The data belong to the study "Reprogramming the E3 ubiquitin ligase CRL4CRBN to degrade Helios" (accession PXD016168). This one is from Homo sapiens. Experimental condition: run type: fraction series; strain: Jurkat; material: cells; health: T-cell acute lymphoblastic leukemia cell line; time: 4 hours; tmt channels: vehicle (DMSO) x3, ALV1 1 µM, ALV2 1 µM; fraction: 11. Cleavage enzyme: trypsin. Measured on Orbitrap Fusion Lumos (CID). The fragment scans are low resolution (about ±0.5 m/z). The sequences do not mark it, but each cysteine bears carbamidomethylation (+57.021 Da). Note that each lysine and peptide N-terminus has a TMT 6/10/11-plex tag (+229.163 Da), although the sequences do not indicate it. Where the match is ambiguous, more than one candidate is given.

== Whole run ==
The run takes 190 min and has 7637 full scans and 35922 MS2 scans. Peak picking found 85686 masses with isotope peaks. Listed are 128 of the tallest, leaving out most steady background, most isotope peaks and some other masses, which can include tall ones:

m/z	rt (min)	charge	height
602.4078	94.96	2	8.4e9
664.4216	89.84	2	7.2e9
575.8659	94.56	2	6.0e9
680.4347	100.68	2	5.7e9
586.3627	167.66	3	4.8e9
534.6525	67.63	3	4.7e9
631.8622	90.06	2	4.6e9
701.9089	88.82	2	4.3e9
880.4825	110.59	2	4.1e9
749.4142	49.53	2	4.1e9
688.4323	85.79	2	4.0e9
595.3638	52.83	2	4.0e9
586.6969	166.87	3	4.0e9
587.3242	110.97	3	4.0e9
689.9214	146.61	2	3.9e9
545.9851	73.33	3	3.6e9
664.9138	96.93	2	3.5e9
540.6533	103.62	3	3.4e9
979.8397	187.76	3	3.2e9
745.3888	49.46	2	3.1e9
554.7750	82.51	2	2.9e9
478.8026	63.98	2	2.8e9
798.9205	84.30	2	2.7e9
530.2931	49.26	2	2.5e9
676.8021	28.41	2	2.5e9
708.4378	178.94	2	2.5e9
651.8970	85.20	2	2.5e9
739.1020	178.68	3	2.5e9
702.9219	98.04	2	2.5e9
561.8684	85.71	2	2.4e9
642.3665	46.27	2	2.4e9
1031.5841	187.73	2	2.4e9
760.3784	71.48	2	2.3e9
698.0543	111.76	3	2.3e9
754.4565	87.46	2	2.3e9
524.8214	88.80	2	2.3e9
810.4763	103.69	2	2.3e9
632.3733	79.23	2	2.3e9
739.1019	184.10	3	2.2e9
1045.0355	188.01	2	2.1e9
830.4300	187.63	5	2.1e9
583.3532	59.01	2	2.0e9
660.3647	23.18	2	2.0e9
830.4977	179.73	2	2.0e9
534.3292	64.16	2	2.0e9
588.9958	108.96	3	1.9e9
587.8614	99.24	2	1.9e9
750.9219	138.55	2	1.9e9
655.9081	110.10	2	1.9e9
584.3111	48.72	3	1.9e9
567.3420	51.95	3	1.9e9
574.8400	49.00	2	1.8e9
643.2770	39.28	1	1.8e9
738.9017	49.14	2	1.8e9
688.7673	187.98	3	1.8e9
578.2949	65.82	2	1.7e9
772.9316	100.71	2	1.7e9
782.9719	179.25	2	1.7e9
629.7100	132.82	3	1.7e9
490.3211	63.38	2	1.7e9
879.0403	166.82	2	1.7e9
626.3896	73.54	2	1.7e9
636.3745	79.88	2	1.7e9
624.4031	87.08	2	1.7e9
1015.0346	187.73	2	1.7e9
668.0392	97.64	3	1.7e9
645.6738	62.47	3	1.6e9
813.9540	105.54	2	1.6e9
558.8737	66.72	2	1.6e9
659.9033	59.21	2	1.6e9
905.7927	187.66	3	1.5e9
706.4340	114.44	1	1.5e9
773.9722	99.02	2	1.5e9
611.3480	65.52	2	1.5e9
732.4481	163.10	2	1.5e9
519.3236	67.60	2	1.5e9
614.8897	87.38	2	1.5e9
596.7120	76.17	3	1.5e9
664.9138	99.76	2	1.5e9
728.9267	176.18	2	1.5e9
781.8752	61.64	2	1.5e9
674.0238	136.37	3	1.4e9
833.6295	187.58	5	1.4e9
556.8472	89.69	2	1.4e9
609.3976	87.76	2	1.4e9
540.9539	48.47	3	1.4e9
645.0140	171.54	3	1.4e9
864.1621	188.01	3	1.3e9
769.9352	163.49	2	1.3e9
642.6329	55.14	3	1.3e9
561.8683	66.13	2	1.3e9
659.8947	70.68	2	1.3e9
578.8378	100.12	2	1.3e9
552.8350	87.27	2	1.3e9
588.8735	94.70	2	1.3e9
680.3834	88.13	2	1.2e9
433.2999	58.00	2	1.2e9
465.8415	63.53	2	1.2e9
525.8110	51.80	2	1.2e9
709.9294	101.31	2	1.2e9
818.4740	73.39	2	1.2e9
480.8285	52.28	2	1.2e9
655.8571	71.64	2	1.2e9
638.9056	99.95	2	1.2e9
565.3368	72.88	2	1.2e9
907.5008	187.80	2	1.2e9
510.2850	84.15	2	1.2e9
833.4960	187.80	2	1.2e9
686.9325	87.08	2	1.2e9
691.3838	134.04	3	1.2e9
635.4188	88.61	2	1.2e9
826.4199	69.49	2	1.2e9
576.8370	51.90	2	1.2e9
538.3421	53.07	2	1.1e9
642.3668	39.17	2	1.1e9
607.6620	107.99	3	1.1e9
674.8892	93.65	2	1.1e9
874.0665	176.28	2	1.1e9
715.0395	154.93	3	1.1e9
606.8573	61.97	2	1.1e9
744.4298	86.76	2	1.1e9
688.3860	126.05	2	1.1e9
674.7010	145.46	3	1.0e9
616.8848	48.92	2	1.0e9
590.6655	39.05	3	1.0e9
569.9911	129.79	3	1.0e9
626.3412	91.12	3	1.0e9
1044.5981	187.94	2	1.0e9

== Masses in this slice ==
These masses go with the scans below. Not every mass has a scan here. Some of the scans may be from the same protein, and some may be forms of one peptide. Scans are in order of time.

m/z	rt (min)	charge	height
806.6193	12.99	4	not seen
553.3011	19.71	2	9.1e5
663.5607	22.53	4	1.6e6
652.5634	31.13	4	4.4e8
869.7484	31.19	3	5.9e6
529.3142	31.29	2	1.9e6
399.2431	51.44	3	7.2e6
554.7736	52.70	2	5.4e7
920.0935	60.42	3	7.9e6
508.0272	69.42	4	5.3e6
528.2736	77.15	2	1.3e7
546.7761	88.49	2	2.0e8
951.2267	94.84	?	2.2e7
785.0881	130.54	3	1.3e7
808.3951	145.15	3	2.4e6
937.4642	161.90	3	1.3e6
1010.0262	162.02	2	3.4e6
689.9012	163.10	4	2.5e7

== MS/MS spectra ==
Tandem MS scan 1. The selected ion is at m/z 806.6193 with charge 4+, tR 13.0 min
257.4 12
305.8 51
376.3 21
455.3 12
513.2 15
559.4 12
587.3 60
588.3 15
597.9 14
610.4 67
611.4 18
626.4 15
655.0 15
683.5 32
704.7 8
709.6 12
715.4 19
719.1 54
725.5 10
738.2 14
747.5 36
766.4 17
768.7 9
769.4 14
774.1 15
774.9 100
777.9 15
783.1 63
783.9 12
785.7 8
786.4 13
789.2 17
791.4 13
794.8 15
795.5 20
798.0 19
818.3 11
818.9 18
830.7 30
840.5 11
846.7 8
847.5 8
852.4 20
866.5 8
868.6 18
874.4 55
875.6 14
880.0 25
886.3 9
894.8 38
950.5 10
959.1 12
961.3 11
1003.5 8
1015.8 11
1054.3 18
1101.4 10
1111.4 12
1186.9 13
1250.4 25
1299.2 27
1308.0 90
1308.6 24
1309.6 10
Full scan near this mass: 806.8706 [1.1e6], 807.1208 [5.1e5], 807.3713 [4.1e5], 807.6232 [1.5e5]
What each peak is:
y(1)	376.3
y(2)	513.2
y(2)++	257.4
y(3)	610.4
y(3)++	305.8
y(4)	725.5
y(5)	840.5
y(6)	1003.5
y(7)++	559.4
y(17)++	894.8
y(27)++	1186.9
y(29)+++	880.0
b(4)	587.3
b(5)	715.4
b(6)	852.4
b(12)++	597.9
b(13)++	626.4
b(14)	1308.6
b(14)++	655.0
b(15)++	683.5
b(16)++	719.1
b(17)++	747.5
b(18)++	783.1
b(19)++	818.9
b(26)++	1054.3
b(30)++	1308.0
b(18)-H2O++	774.1
b(7)++ or b(3)-NH3	455.3
y(13)++ or y(26)-H2O+++	766.4
b(4) 13C	588.3
y(3) 13C	611.4
b(14) 13C	1309.6
Likeliest peptide: NAGDQHGGGGGGGGGAGAAGGGGGGENYDDPHK
How sure: 99%
Other candidates: none
Source protein: Heterogeneous nuclear ribonucleoprotein L (HNRNPL, P14866)

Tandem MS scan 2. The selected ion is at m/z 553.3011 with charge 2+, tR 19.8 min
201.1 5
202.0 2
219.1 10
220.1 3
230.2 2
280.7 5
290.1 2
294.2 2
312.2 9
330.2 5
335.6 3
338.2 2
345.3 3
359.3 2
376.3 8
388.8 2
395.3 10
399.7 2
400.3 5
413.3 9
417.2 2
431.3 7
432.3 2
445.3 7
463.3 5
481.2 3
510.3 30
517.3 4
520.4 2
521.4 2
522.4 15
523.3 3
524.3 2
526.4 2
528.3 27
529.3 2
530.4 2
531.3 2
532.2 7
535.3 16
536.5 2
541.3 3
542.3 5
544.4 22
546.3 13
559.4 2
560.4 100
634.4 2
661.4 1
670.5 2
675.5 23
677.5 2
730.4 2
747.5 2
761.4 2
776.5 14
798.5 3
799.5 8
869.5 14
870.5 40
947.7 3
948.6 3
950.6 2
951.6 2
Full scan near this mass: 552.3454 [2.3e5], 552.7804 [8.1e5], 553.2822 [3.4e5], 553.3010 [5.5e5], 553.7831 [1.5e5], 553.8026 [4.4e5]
What each peak is: -
Likeliest peptide: no peptide assigned

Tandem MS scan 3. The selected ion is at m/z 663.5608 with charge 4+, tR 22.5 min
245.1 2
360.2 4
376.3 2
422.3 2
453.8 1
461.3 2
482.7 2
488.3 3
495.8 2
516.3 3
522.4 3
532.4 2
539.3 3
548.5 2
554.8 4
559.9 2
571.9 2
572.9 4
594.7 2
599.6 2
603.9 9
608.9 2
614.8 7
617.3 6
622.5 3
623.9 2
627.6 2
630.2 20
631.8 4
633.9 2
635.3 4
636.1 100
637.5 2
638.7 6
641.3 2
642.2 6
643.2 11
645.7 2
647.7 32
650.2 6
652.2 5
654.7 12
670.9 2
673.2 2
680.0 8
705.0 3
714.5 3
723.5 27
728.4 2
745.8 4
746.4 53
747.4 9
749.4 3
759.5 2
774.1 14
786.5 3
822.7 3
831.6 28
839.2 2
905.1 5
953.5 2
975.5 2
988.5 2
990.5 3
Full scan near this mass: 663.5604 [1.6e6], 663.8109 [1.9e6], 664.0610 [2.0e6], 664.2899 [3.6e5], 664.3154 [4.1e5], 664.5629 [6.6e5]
What each peak is:
y(1)	376.3
y(2)	539.3
y(7)++	572.9
y(8)++	622.5
y(9)++	680.0
y(10)++	723.5
y(11)++	774.1
y(12)++	831.6
y(13)++	905.1
y(14)++	953.5
y(14)+++	636.1
b(2)	488.3
b(3)	617.3
b(4)	746.4
b(6)	990.5
b(9)++	647.7
b(15)++	988.5
y(14)-H2O+++	630.2
y(13)+++ or b(8)++	603.9
b(4) 13C	747.4
Likeliest peptide: EEEEPM(ox)DTSS(fo)VTHTEHYK
How sure: 75%
Other candidates: EEEEPM(ox)DTS(fo)SVTHTEHYK (10%)
Source protein: Heterogeneous nuclear ribonucleoprotein R (HNRNPR, O43390)

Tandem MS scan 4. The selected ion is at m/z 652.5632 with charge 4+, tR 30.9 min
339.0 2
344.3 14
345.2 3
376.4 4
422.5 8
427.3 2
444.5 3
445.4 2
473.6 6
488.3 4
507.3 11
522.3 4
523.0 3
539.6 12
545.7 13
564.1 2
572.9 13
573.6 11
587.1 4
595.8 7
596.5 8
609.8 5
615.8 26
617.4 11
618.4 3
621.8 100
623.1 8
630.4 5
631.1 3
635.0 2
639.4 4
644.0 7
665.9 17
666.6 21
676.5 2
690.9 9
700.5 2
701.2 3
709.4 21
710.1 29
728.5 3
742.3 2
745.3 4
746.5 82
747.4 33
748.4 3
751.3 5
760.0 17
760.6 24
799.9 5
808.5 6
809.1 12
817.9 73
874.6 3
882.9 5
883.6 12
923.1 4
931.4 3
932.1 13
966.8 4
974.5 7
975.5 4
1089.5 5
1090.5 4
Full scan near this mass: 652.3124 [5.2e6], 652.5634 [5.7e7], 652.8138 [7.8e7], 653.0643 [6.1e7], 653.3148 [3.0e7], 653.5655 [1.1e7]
What each peak is:
y(1)	376.4
y(2)	539.6
y(3)	676.5
y(7)++	572.9
y(9)++	665.9
y(10)++	709.4
y(11)++	760.0
y(11)+++	507.3
y(12)++	817.9
b(2)	488.3
b(3)	617.4
b(4)	746.5
b(5)++	422.5
b(6)	974.5
b(7)	1089.5
b(9)++	639.4
b(4)-H2O	728.5
y(12)+++ or b(7)++	545.7
b(3) 13C	618.4
b(4) 13C	747.4
b(6) 13C	975.5
b(7) 13C	1090.5
Likeliest peptide: EEEEPMDTSSVTHTEHYK
How sure: 99%
Other candidates: none
Source protein: Heterogeneous nuclear ribonucleoprotein R (HNRNPR, O43390)

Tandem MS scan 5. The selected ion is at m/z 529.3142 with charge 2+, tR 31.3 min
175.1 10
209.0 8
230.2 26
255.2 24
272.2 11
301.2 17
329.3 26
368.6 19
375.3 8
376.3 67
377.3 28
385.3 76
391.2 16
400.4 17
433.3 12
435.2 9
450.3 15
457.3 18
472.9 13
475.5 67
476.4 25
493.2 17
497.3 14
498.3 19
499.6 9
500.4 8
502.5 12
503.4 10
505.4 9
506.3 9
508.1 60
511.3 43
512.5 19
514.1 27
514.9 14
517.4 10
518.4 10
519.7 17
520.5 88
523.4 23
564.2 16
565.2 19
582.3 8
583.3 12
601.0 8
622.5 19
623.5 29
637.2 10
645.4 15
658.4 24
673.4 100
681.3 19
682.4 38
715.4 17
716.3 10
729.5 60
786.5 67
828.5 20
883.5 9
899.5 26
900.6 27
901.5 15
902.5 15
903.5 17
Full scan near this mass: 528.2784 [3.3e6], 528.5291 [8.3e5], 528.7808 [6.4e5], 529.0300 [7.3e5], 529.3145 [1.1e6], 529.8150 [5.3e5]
What each peak is:
y(1)	175.1
y(2)	272.2
y(3)	385.3
y(6)	658.4
y(7)	729.5
b(1)	329.3
b(2)	400.4
b(3)	457.3
b(5)	673.4
b(6)	786.5
b(7)	883.5
y(2)-NH3	255.2
a(1) or y(5)++	301.2
prec-H2O++	520.5
Likeliest peptide: VAGSELPR
How sure: 99%
Other candidates: none
Source protein: Thymidylate synthase (TYMS, P04818)

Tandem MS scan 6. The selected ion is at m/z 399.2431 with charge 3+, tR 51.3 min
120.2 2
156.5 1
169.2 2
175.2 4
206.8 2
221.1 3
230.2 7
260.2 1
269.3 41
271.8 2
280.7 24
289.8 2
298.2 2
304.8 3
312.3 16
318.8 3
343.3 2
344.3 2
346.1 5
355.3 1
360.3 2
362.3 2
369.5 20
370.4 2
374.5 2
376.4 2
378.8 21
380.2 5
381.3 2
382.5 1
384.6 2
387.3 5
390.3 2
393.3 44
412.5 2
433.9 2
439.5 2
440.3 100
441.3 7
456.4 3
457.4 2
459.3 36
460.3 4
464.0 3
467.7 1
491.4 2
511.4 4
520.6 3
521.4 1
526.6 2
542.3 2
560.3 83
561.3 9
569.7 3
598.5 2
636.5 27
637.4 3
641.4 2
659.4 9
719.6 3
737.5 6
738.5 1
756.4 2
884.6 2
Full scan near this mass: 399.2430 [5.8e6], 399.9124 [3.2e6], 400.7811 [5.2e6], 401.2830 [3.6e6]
What each peak is:
y(1)	175.2
y(2)	312.3
y(3)	459.3
y(3)++	230.2
y(4)	560.3
y(4)++	280.7
y(5)	659.4
y(6)	756.4
y(6)++	378.8
b(2)	440.3
b(3)++	269.3
b(4)	636.5
b(4)++	318.8
b(5)	737.5
b(5)++	369.5
b(6)	884.6
b(7)++	511.4
b(5)-H2O	719.6
b(5)-H2O++	360.3
b(6)-H2O++	433.9
prec-H2O+++	393.3
y(3) 13C	460.3
y(4) 13C	561.3
b(4) 13C	637.4
b(5) 13C	738.5
Likeliest peptide: PLPVTFHR
How sure: 99%
Other candidates: none
Source protein: Copper homeostasis protein cutC homolog (CUTC, Q9NTM9)

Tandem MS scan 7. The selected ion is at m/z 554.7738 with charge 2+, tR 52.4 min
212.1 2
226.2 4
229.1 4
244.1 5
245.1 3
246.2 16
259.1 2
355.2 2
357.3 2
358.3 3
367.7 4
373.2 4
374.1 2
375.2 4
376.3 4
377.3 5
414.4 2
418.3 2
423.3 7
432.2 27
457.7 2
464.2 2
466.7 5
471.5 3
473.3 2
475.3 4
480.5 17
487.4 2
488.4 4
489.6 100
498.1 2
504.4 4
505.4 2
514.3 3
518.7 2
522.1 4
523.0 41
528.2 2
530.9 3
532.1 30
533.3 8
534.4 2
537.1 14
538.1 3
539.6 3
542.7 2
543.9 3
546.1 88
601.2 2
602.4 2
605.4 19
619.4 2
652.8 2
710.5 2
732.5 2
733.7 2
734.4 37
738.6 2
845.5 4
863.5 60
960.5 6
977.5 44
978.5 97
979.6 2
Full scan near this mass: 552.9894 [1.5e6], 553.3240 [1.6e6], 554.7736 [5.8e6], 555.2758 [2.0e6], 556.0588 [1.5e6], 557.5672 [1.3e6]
What each peak is:
y(2)	246.2
y(3)	375.2
y(4)	504.4
y(5)	619.4
y(6)	732.5
b(1)	377.3
b(3)	605.4
b(4)	734.4
b(5)	863.5
b(6)	977.5
y(2)-NH3	229.1
y(3)-H2O	357.3
y(3)-NH3	358.3
b(5)-H2O	845.5
b(6)-NH3	960.5
prec-H2O++	546.1
Likeliest peptide: M(ox)LDEENI
How sure: 99%
Other candidates: none
Source protein: Tumor necrosis factor alpha-induced protein 8 (TNFAIP8, O95379)

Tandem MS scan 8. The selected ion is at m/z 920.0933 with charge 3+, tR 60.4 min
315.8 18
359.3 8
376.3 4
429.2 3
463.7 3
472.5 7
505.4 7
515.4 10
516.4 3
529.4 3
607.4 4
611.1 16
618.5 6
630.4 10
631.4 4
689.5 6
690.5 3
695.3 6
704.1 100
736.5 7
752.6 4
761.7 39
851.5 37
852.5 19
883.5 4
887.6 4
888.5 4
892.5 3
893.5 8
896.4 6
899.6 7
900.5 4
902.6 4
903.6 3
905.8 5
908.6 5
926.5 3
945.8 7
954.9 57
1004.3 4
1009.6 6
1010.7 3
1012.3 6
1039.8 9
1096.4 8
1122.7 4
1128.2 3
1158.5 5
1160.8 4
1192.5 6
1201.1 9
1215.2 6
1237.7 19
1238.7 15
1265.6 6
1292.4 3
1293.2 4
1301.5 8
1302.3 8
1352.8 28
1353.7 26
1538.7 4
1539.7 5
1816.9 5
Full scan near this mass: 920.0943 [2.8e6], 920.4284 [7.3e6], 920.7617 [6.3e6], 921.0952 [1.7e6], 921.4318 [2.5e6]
What each peak is:
y(3)	359.3
y(4)	515.4
y(5)	630.4
y(5)++	315.8
y(8)++	472.5
y(9)++	529.4
y(10)++	611.1
y(12)++	704.1
y(13)++	761.7
y(17)++	954.9
b(3)	607.4
b(4)	736.5
b(6)	908.6
b(7)	1009.6
b(8)	1122.7
b(9)	1237.7
b(10)	1352.8
b(12)	1538.7
b(14)-H2O++	899.6
b(5) or b(13)++	851.5
y(4) 13C	516.4
y(5) 13C	631.4
b(7) 13C	1010.7
b(9) 13C	1238.7
b(10) 13C	1353.7
Likeliest peptide: TLYEDGTLDDGEYNPTDDRPSR
How sure: 99%
Other candidates: none
Source protein: DNA-directed RNA polymerases I, II, and III subunit RPABC3 (POLR2H, P52434)

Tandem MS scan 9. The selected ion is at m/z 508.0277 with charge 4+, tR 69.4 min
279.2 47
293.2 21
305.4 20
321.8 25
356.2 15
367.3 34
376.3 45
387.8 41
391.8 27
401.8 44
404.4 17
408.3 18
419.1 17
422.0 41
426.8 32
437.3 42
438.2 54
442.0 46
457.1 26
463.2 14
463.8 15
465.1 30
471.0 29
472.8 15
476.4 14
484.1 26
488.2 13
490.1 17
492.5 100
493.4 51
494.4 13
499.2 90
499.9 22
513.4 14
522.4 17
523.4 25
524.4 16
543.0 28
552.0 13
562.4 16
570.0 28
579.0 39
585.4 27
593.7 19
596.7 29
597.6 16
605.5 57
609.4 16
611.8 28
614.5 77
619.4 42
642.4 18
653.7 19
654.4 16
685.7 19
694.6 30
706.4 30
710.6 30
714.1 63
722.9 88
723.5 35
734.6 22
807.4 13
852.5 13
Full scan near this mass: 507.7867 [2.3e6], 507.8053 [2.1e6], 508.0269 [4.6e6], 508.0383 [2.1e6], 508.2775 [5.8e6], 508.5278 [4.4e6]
What each peak is:
y(1)	376.3
y(2)	562.4
y(3)	619.4
y(4)	706.4
y(5)	807.4
y(6)++	472.8
y(7)++	522.4
y(8)++	579.0
y(9)++	614.5
y(10)++	694.6
y(11)++	722.9
b(1)	367.3
b(2)	438.2
b(3)	585.4
b(3)++	293.2
b(4)	642.4
b(4)++	321.8
b(5)++	401.8
b(6)++	437.3
b(9)++	611.8
b(12)++	734.6
Likeliest peptide: HAFGCALVHTSGWK
How sure: 99%
Other candidates: none
Source protein: Zinc phosphodiesterase ELAC protein 2 (ELAC2, Q9BQ52)

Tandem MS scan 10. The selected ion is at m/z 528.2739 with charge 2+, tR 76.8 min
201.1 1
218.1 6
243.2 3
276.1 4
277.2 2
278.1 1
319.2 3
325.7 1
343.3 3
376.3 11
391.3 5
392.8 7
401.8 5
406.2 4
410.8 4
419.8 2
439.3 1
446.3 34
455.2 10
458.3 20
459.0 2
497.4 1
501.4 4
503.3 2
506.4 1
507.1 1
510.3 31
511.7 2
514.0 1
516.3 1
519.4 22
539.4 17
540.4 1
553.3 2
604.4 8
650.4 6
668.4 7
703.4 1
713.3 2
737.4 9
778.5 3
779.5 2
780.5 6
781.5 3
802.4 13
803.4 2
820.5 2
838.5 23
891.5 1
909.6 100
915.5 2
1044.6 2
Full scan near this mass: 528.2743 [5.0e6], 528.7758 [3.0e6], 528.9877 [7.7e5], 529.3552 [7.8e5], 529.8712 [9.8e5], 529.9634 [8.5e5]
What each peak is:
y(2)	218.1
y(3)	319.2
y(4)	406.2
b(1)	343.3
b(2)	503.3
b(3)	650.4
b(4)	737.4
b(5)	838.5
b(6)	909.6
b(5)-H2O	820.5
b(6)-H2O	891.5
prec-H2O++	519.4
Likeliest peptide: LCFSTAQ
How sure: 99%
Other candidates: none
Source protein: Heterogeneous nuclear ribonucleoprotein L (HNRNPL, P14866)

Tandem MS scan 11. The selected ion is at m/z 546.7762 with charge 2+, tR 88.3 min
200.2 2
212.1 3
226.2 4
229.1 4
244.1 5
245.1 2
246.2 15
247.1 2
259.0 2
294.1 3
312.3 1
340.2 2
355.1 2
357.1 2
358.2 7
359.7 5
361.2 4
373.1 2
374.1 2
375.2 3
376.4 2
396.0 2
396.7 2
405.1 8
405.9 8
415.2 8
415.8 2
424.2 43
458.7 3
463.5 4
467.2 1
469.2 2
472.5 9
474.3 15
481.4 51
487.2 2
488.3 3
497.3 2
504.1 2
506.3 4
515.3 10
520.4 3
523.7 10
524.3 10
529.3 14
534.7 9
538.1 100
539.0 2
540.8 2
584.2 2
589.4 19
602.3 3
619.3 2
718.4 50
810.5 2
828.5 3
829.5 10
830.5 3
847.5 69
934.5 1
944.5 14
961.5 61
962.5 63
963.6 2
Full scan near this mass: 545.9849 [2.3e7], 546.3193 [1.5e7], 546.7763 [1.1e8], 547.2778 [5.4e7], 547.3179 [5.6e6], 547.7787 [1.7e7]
Compared with scan 7, this peptide measures about 16.00 Da lighter. Recurring here: scan 7's y(2) and y(3). Moved by the same mass: that scan's b(1) to 361.2, b(3) to 589.4, b(4) to 718.4, b(5) to 847.5, b(6) to 961.5.
What each peak is:
y(2)	246.2
y(3)	375.2
b(1)	361.2
b(2)	474.3
b(3)	589.4
b(4)	718.4
b(5)	847.5
b(6)	961.5
y(2)-NH3	229.1
y(3)-NH3	358.2
y(5)-NH3	602.3
b(5)-H2O	829.5
b(6)-NH3	944.5
prec-H2O++	538.1
b(5)-H2O 13C	830.5
Likeliest peptide: MLDEENI
How sure: 99%
Other candidates: none
Source protein: Tumor necrosis factor alpha-induced protein 8 (TNFAIP8, O95379)

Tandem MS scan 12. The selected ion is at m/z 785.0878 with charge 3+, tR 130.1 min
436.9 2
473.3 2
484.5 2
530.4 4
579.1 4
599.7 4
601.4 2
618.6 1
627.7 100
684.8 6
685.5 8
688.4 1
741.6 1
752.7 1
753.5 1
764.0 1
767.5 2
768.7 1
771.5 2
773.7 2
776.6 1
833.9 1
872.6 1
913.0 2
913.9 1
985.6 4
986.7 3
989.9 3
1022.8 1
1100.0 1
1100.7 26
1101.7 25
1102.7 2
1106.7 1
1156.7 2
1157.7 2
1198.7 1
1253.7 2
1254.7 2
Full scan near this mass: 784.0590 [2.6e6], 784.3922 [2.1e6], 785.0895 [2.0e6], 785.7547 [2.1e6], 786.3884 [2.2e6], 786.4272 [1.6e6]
What each peak is:
y(3)	530.4
y(9)	1156.7
y(9)++	579.1
y(10)	1253.7
y(10)++	627.7
y(11)++	684.8
b(5)	771.5
b(6)++	436.9
b(7)	985.6
b(8)	1100.7
b(9)++	599.7
Likeliest peptide: ELADITLDPPPNCSAGPK
How sure: 99%
Other candidates: none
Source protein: Ubiquitin-conjugating enzyme E2 E1 (UBE2E1, P51965)

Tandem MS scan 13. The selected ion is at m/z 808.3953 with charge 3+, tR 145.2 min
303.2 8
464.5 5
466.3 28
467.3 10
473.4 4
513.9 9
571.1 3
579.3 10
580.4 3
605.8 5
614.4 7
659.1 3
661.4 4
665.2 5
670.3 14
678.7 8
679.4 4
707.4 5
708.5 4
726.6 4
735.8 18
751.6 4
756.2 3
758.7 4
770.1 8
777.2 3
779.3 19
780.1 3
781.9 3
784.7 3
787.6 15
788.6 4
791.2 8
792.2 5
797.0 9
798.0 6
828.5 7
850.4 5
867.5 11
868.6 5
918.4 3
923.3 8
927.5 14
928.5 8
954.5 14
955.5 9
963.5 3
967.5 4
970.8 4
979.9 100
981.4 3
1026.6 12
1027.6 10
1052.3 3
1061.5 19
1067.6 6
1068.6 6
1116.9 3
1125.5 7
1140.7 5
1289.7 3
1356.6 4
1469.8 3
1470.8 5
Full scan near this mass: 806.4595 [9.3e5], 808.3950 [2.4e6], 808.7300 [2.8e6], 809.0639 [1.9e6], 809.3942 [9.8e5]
What each peak is:
y(2)	303.2
y(3)	466.3
y(4)	579.3
y(5)	707.4
y(6)	867.5
y(7)	954.5
y(8)	1067.6
b(3)	665.2
b(4)	828.5
b(5)	927.5
b(6)	1026.6
b(6)++	513.9
b(7)	1140.7
b(8)++	614.4
b(9)	1356.6
b(10)	1469.8
b(10)++	735.8
b(11)++	779.3
b(13)++	923.3
b(14)++	979.9
b(15)++	1061.5
y(3) 13C	467.3
y(4) 13C	580.4
y(6) 13C	868.6
b(5) 13C	928.5
y(7) 13C	955.5
Likeliest peptide: CQFYVVNSELSCQLYQR
How sure: 99%
Other candidates: none
Source protein: Thymidylate synthase (TYMS, P04818)

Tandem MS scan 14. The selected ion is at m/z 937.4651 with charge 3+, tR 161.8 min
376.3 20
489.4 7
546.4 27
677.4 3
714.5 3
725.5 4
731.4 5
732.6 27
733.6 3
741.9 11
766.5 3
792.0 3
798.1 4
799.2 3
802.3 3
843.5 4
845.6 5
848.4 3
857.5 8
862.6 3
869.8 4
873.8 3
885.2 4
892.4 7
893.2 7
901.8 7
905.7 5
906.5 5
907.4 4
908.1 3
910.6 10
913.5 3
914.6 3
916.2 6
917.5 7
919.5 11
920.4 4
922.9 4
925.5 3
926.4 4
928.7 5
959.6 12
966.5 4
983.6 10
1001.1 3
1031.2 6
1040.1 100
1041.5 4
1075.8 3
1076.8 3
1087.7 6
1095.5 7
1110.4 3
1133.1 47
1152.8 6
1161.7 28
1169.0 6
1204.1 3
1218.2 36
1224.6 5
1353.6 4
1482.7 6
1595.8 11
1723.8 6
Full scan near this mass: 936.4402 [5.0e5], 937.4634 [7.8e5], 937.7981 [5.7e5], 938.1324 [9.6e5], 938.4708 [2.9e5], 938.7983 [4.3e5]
What each peak is:
y(1)	376.3
y(2)	489.4
y(3)	546.4
y(4)	732.6
y(5)	845.6
y(6)	959.6
y(7)	1087.7
y(13)++	922.9
b(7)	966.5
b(8)	1095.5
b(9)	1224.6
b(10)	1353.6
b(10)++	677.4
b(11)	1482.7
b(11)++	741.9
b(12)	1595.8
b(13)	1723.8
b(13)++	862.6
b(14)++	926.4
b(15)++	983.6
b(16)++	1040.1
b(17)++	1133.1
b(18)++	1161.7
b(19)++	1218.2
y(4)-H2O	714.5
b(14)-H2O++	917.5
y(4) 13C	733.6
Likeliest peptide: AAGM(ox)NM(ox)EEEEELQQNLWGLK
How sure: 99%
Other candidates: none
Source protein: Translation initiation factor eIF2B subunit epsilon (EIF2B5, Q13144)

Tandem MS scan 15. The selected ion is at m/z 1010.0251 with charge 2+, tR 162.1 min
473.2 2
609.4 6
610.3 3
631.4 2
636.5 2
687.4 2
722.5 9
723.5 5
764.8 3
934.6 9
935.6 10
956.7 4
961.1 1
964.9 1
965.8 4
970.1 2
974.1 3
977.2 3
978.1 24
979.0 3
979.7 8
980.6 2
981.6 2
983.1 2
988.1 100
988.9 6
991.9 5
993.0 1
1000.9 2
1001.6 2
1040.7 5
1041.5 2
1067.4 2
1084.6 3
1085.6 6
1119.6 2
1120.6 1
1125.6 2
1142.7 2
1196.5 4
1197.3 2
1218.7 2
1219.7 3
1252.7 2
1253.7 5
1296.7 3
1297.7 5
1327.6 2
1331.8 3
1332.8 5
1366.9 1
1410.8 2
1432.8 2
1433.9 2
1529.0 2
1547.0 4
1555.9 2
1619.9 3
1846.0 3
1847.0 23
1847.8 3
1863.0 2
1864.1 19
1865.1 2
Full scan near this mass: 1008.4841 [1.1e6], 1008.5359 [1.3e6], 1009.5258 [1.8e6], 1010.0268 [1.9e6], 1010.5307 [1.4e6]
What each peak is: -
Likeliest peptide: no confident match

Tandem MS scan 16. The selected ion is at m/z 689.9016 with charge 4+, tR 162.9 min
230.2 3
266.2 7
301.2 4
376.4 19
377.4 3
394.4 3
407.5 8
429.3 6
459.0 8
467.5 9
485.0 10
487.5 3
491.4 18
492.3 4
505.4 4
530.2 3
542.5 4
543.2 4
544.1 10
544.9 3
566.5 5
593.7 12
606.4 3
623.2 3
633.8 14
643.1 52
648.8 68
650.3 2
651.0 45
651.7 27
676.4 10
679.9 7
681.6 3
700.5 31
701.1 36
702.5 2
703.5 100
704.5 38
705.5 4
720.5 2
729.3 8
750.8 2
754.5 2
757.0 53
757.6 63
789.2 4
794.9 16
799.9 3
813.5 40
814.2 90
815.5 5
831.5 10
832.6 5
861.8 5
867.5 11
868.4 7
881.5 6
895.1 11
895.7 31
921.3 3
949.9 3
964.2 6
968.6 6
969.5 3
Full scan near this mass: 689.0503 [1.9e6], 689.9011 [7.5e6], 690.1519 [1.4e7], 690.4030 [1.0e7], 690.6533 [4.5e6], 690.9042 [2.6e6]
What each peak is:
y(1)	376.4
y(2)	491.4
y(3)	606.4
y(4)	703.5
y(5)	831.5
y(6)	968.6
y(6)++	485.0
y(10)++	729.3
y(14)++	921.3
b(4)++	459.0
b(6)++	544.1
b(7)++	593.7
b(8)++	651.0
b(9)++	700.5
b(10)++	757.0
b(11)++	813.5
b(12)++	895.1
b(13)+++	643.1
b(17)+++	794.9
y(1) 13C	377.4
y(2) 13C	492.3
y(4) 13C	704.5
y(5) 13C	832.6
y(6) 13C	969.5
Likeliest peptide: KVTEGLVDVILYHQPDDK
How sure: 99%
Other candidates: none
Source protein: Heterogeneous nuclear ribonucleoprotein R (HNRNPR, O43390)

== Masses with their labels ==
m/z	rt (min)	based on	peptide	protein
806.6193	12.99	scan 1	NAGDQHGGGGGGGGGAGAAGGGGGGENYDDPHK	HNRNPL
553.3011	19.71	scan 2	unknown	-
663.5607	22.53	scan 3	EEEEPM(ox)DTSS(fo)VTHTEHYK (site uncertain)	HNRNPR
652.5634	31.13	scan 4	EEEEPMDTSSVTHTEHYK	HNRNPR
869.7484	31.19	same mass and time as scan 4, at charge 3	EEEEPMDTSSVTHTEHYK	HNRNPR
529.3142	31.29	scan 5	VAGSELPR	TYMS
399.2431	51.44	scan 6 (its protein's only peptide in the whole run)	PLPVTFHR	CUTC (rests on one peptide)
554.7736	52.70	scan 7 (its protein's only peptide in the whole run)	M(ox)LDEENI	TNFAIP8 (rests on one peptide)
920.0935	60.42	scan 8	TLYEDGTLDDGEYNPTDDRPSR	POLR2H
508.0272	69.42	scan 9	HAFGCALVHTSGWK	ELAC2
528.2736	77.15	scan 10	LCFSTAQ	HNRNPL
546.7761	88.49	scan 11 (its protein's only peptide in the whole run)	MLDEENI	TNFAIP8 (rests on one peptide)
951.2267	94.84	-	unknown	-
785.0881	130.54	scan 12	ELADITLDPPPNCSAGPK	UBE2E1
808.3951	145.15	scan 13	CQFYVVNSELSCQLYQR	TYMS
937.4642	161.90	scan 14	AAGM(ox)NM(ox)EEEEELQQNLWGLK	EIF2B5
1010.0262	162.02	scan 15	unknown	-
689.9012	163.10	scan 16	KVTEGLVDVILYHQPDDK	HNRNPR

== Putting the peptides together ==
- Scans 1 and 10: 2 peptides of Heterogeneous nuclear ribonucleoprotein L (HNRNPL, P14866). These scans cover residues 65-97 and 580-586 of its 589 residues.
- Scans 3, 4 and 16: 2 peptides of Heterogeneous nuclear ribonucleoprotein R (HNRNPR, O43390). These scans cover residues 14-31 and 268-285 of its 633 residues.
- Scans 5 and 13: 2 peptides of Thymidylate synthase (TYMS, P04818). These scans cover residues 3-10 and 199-215 of its 313 residues.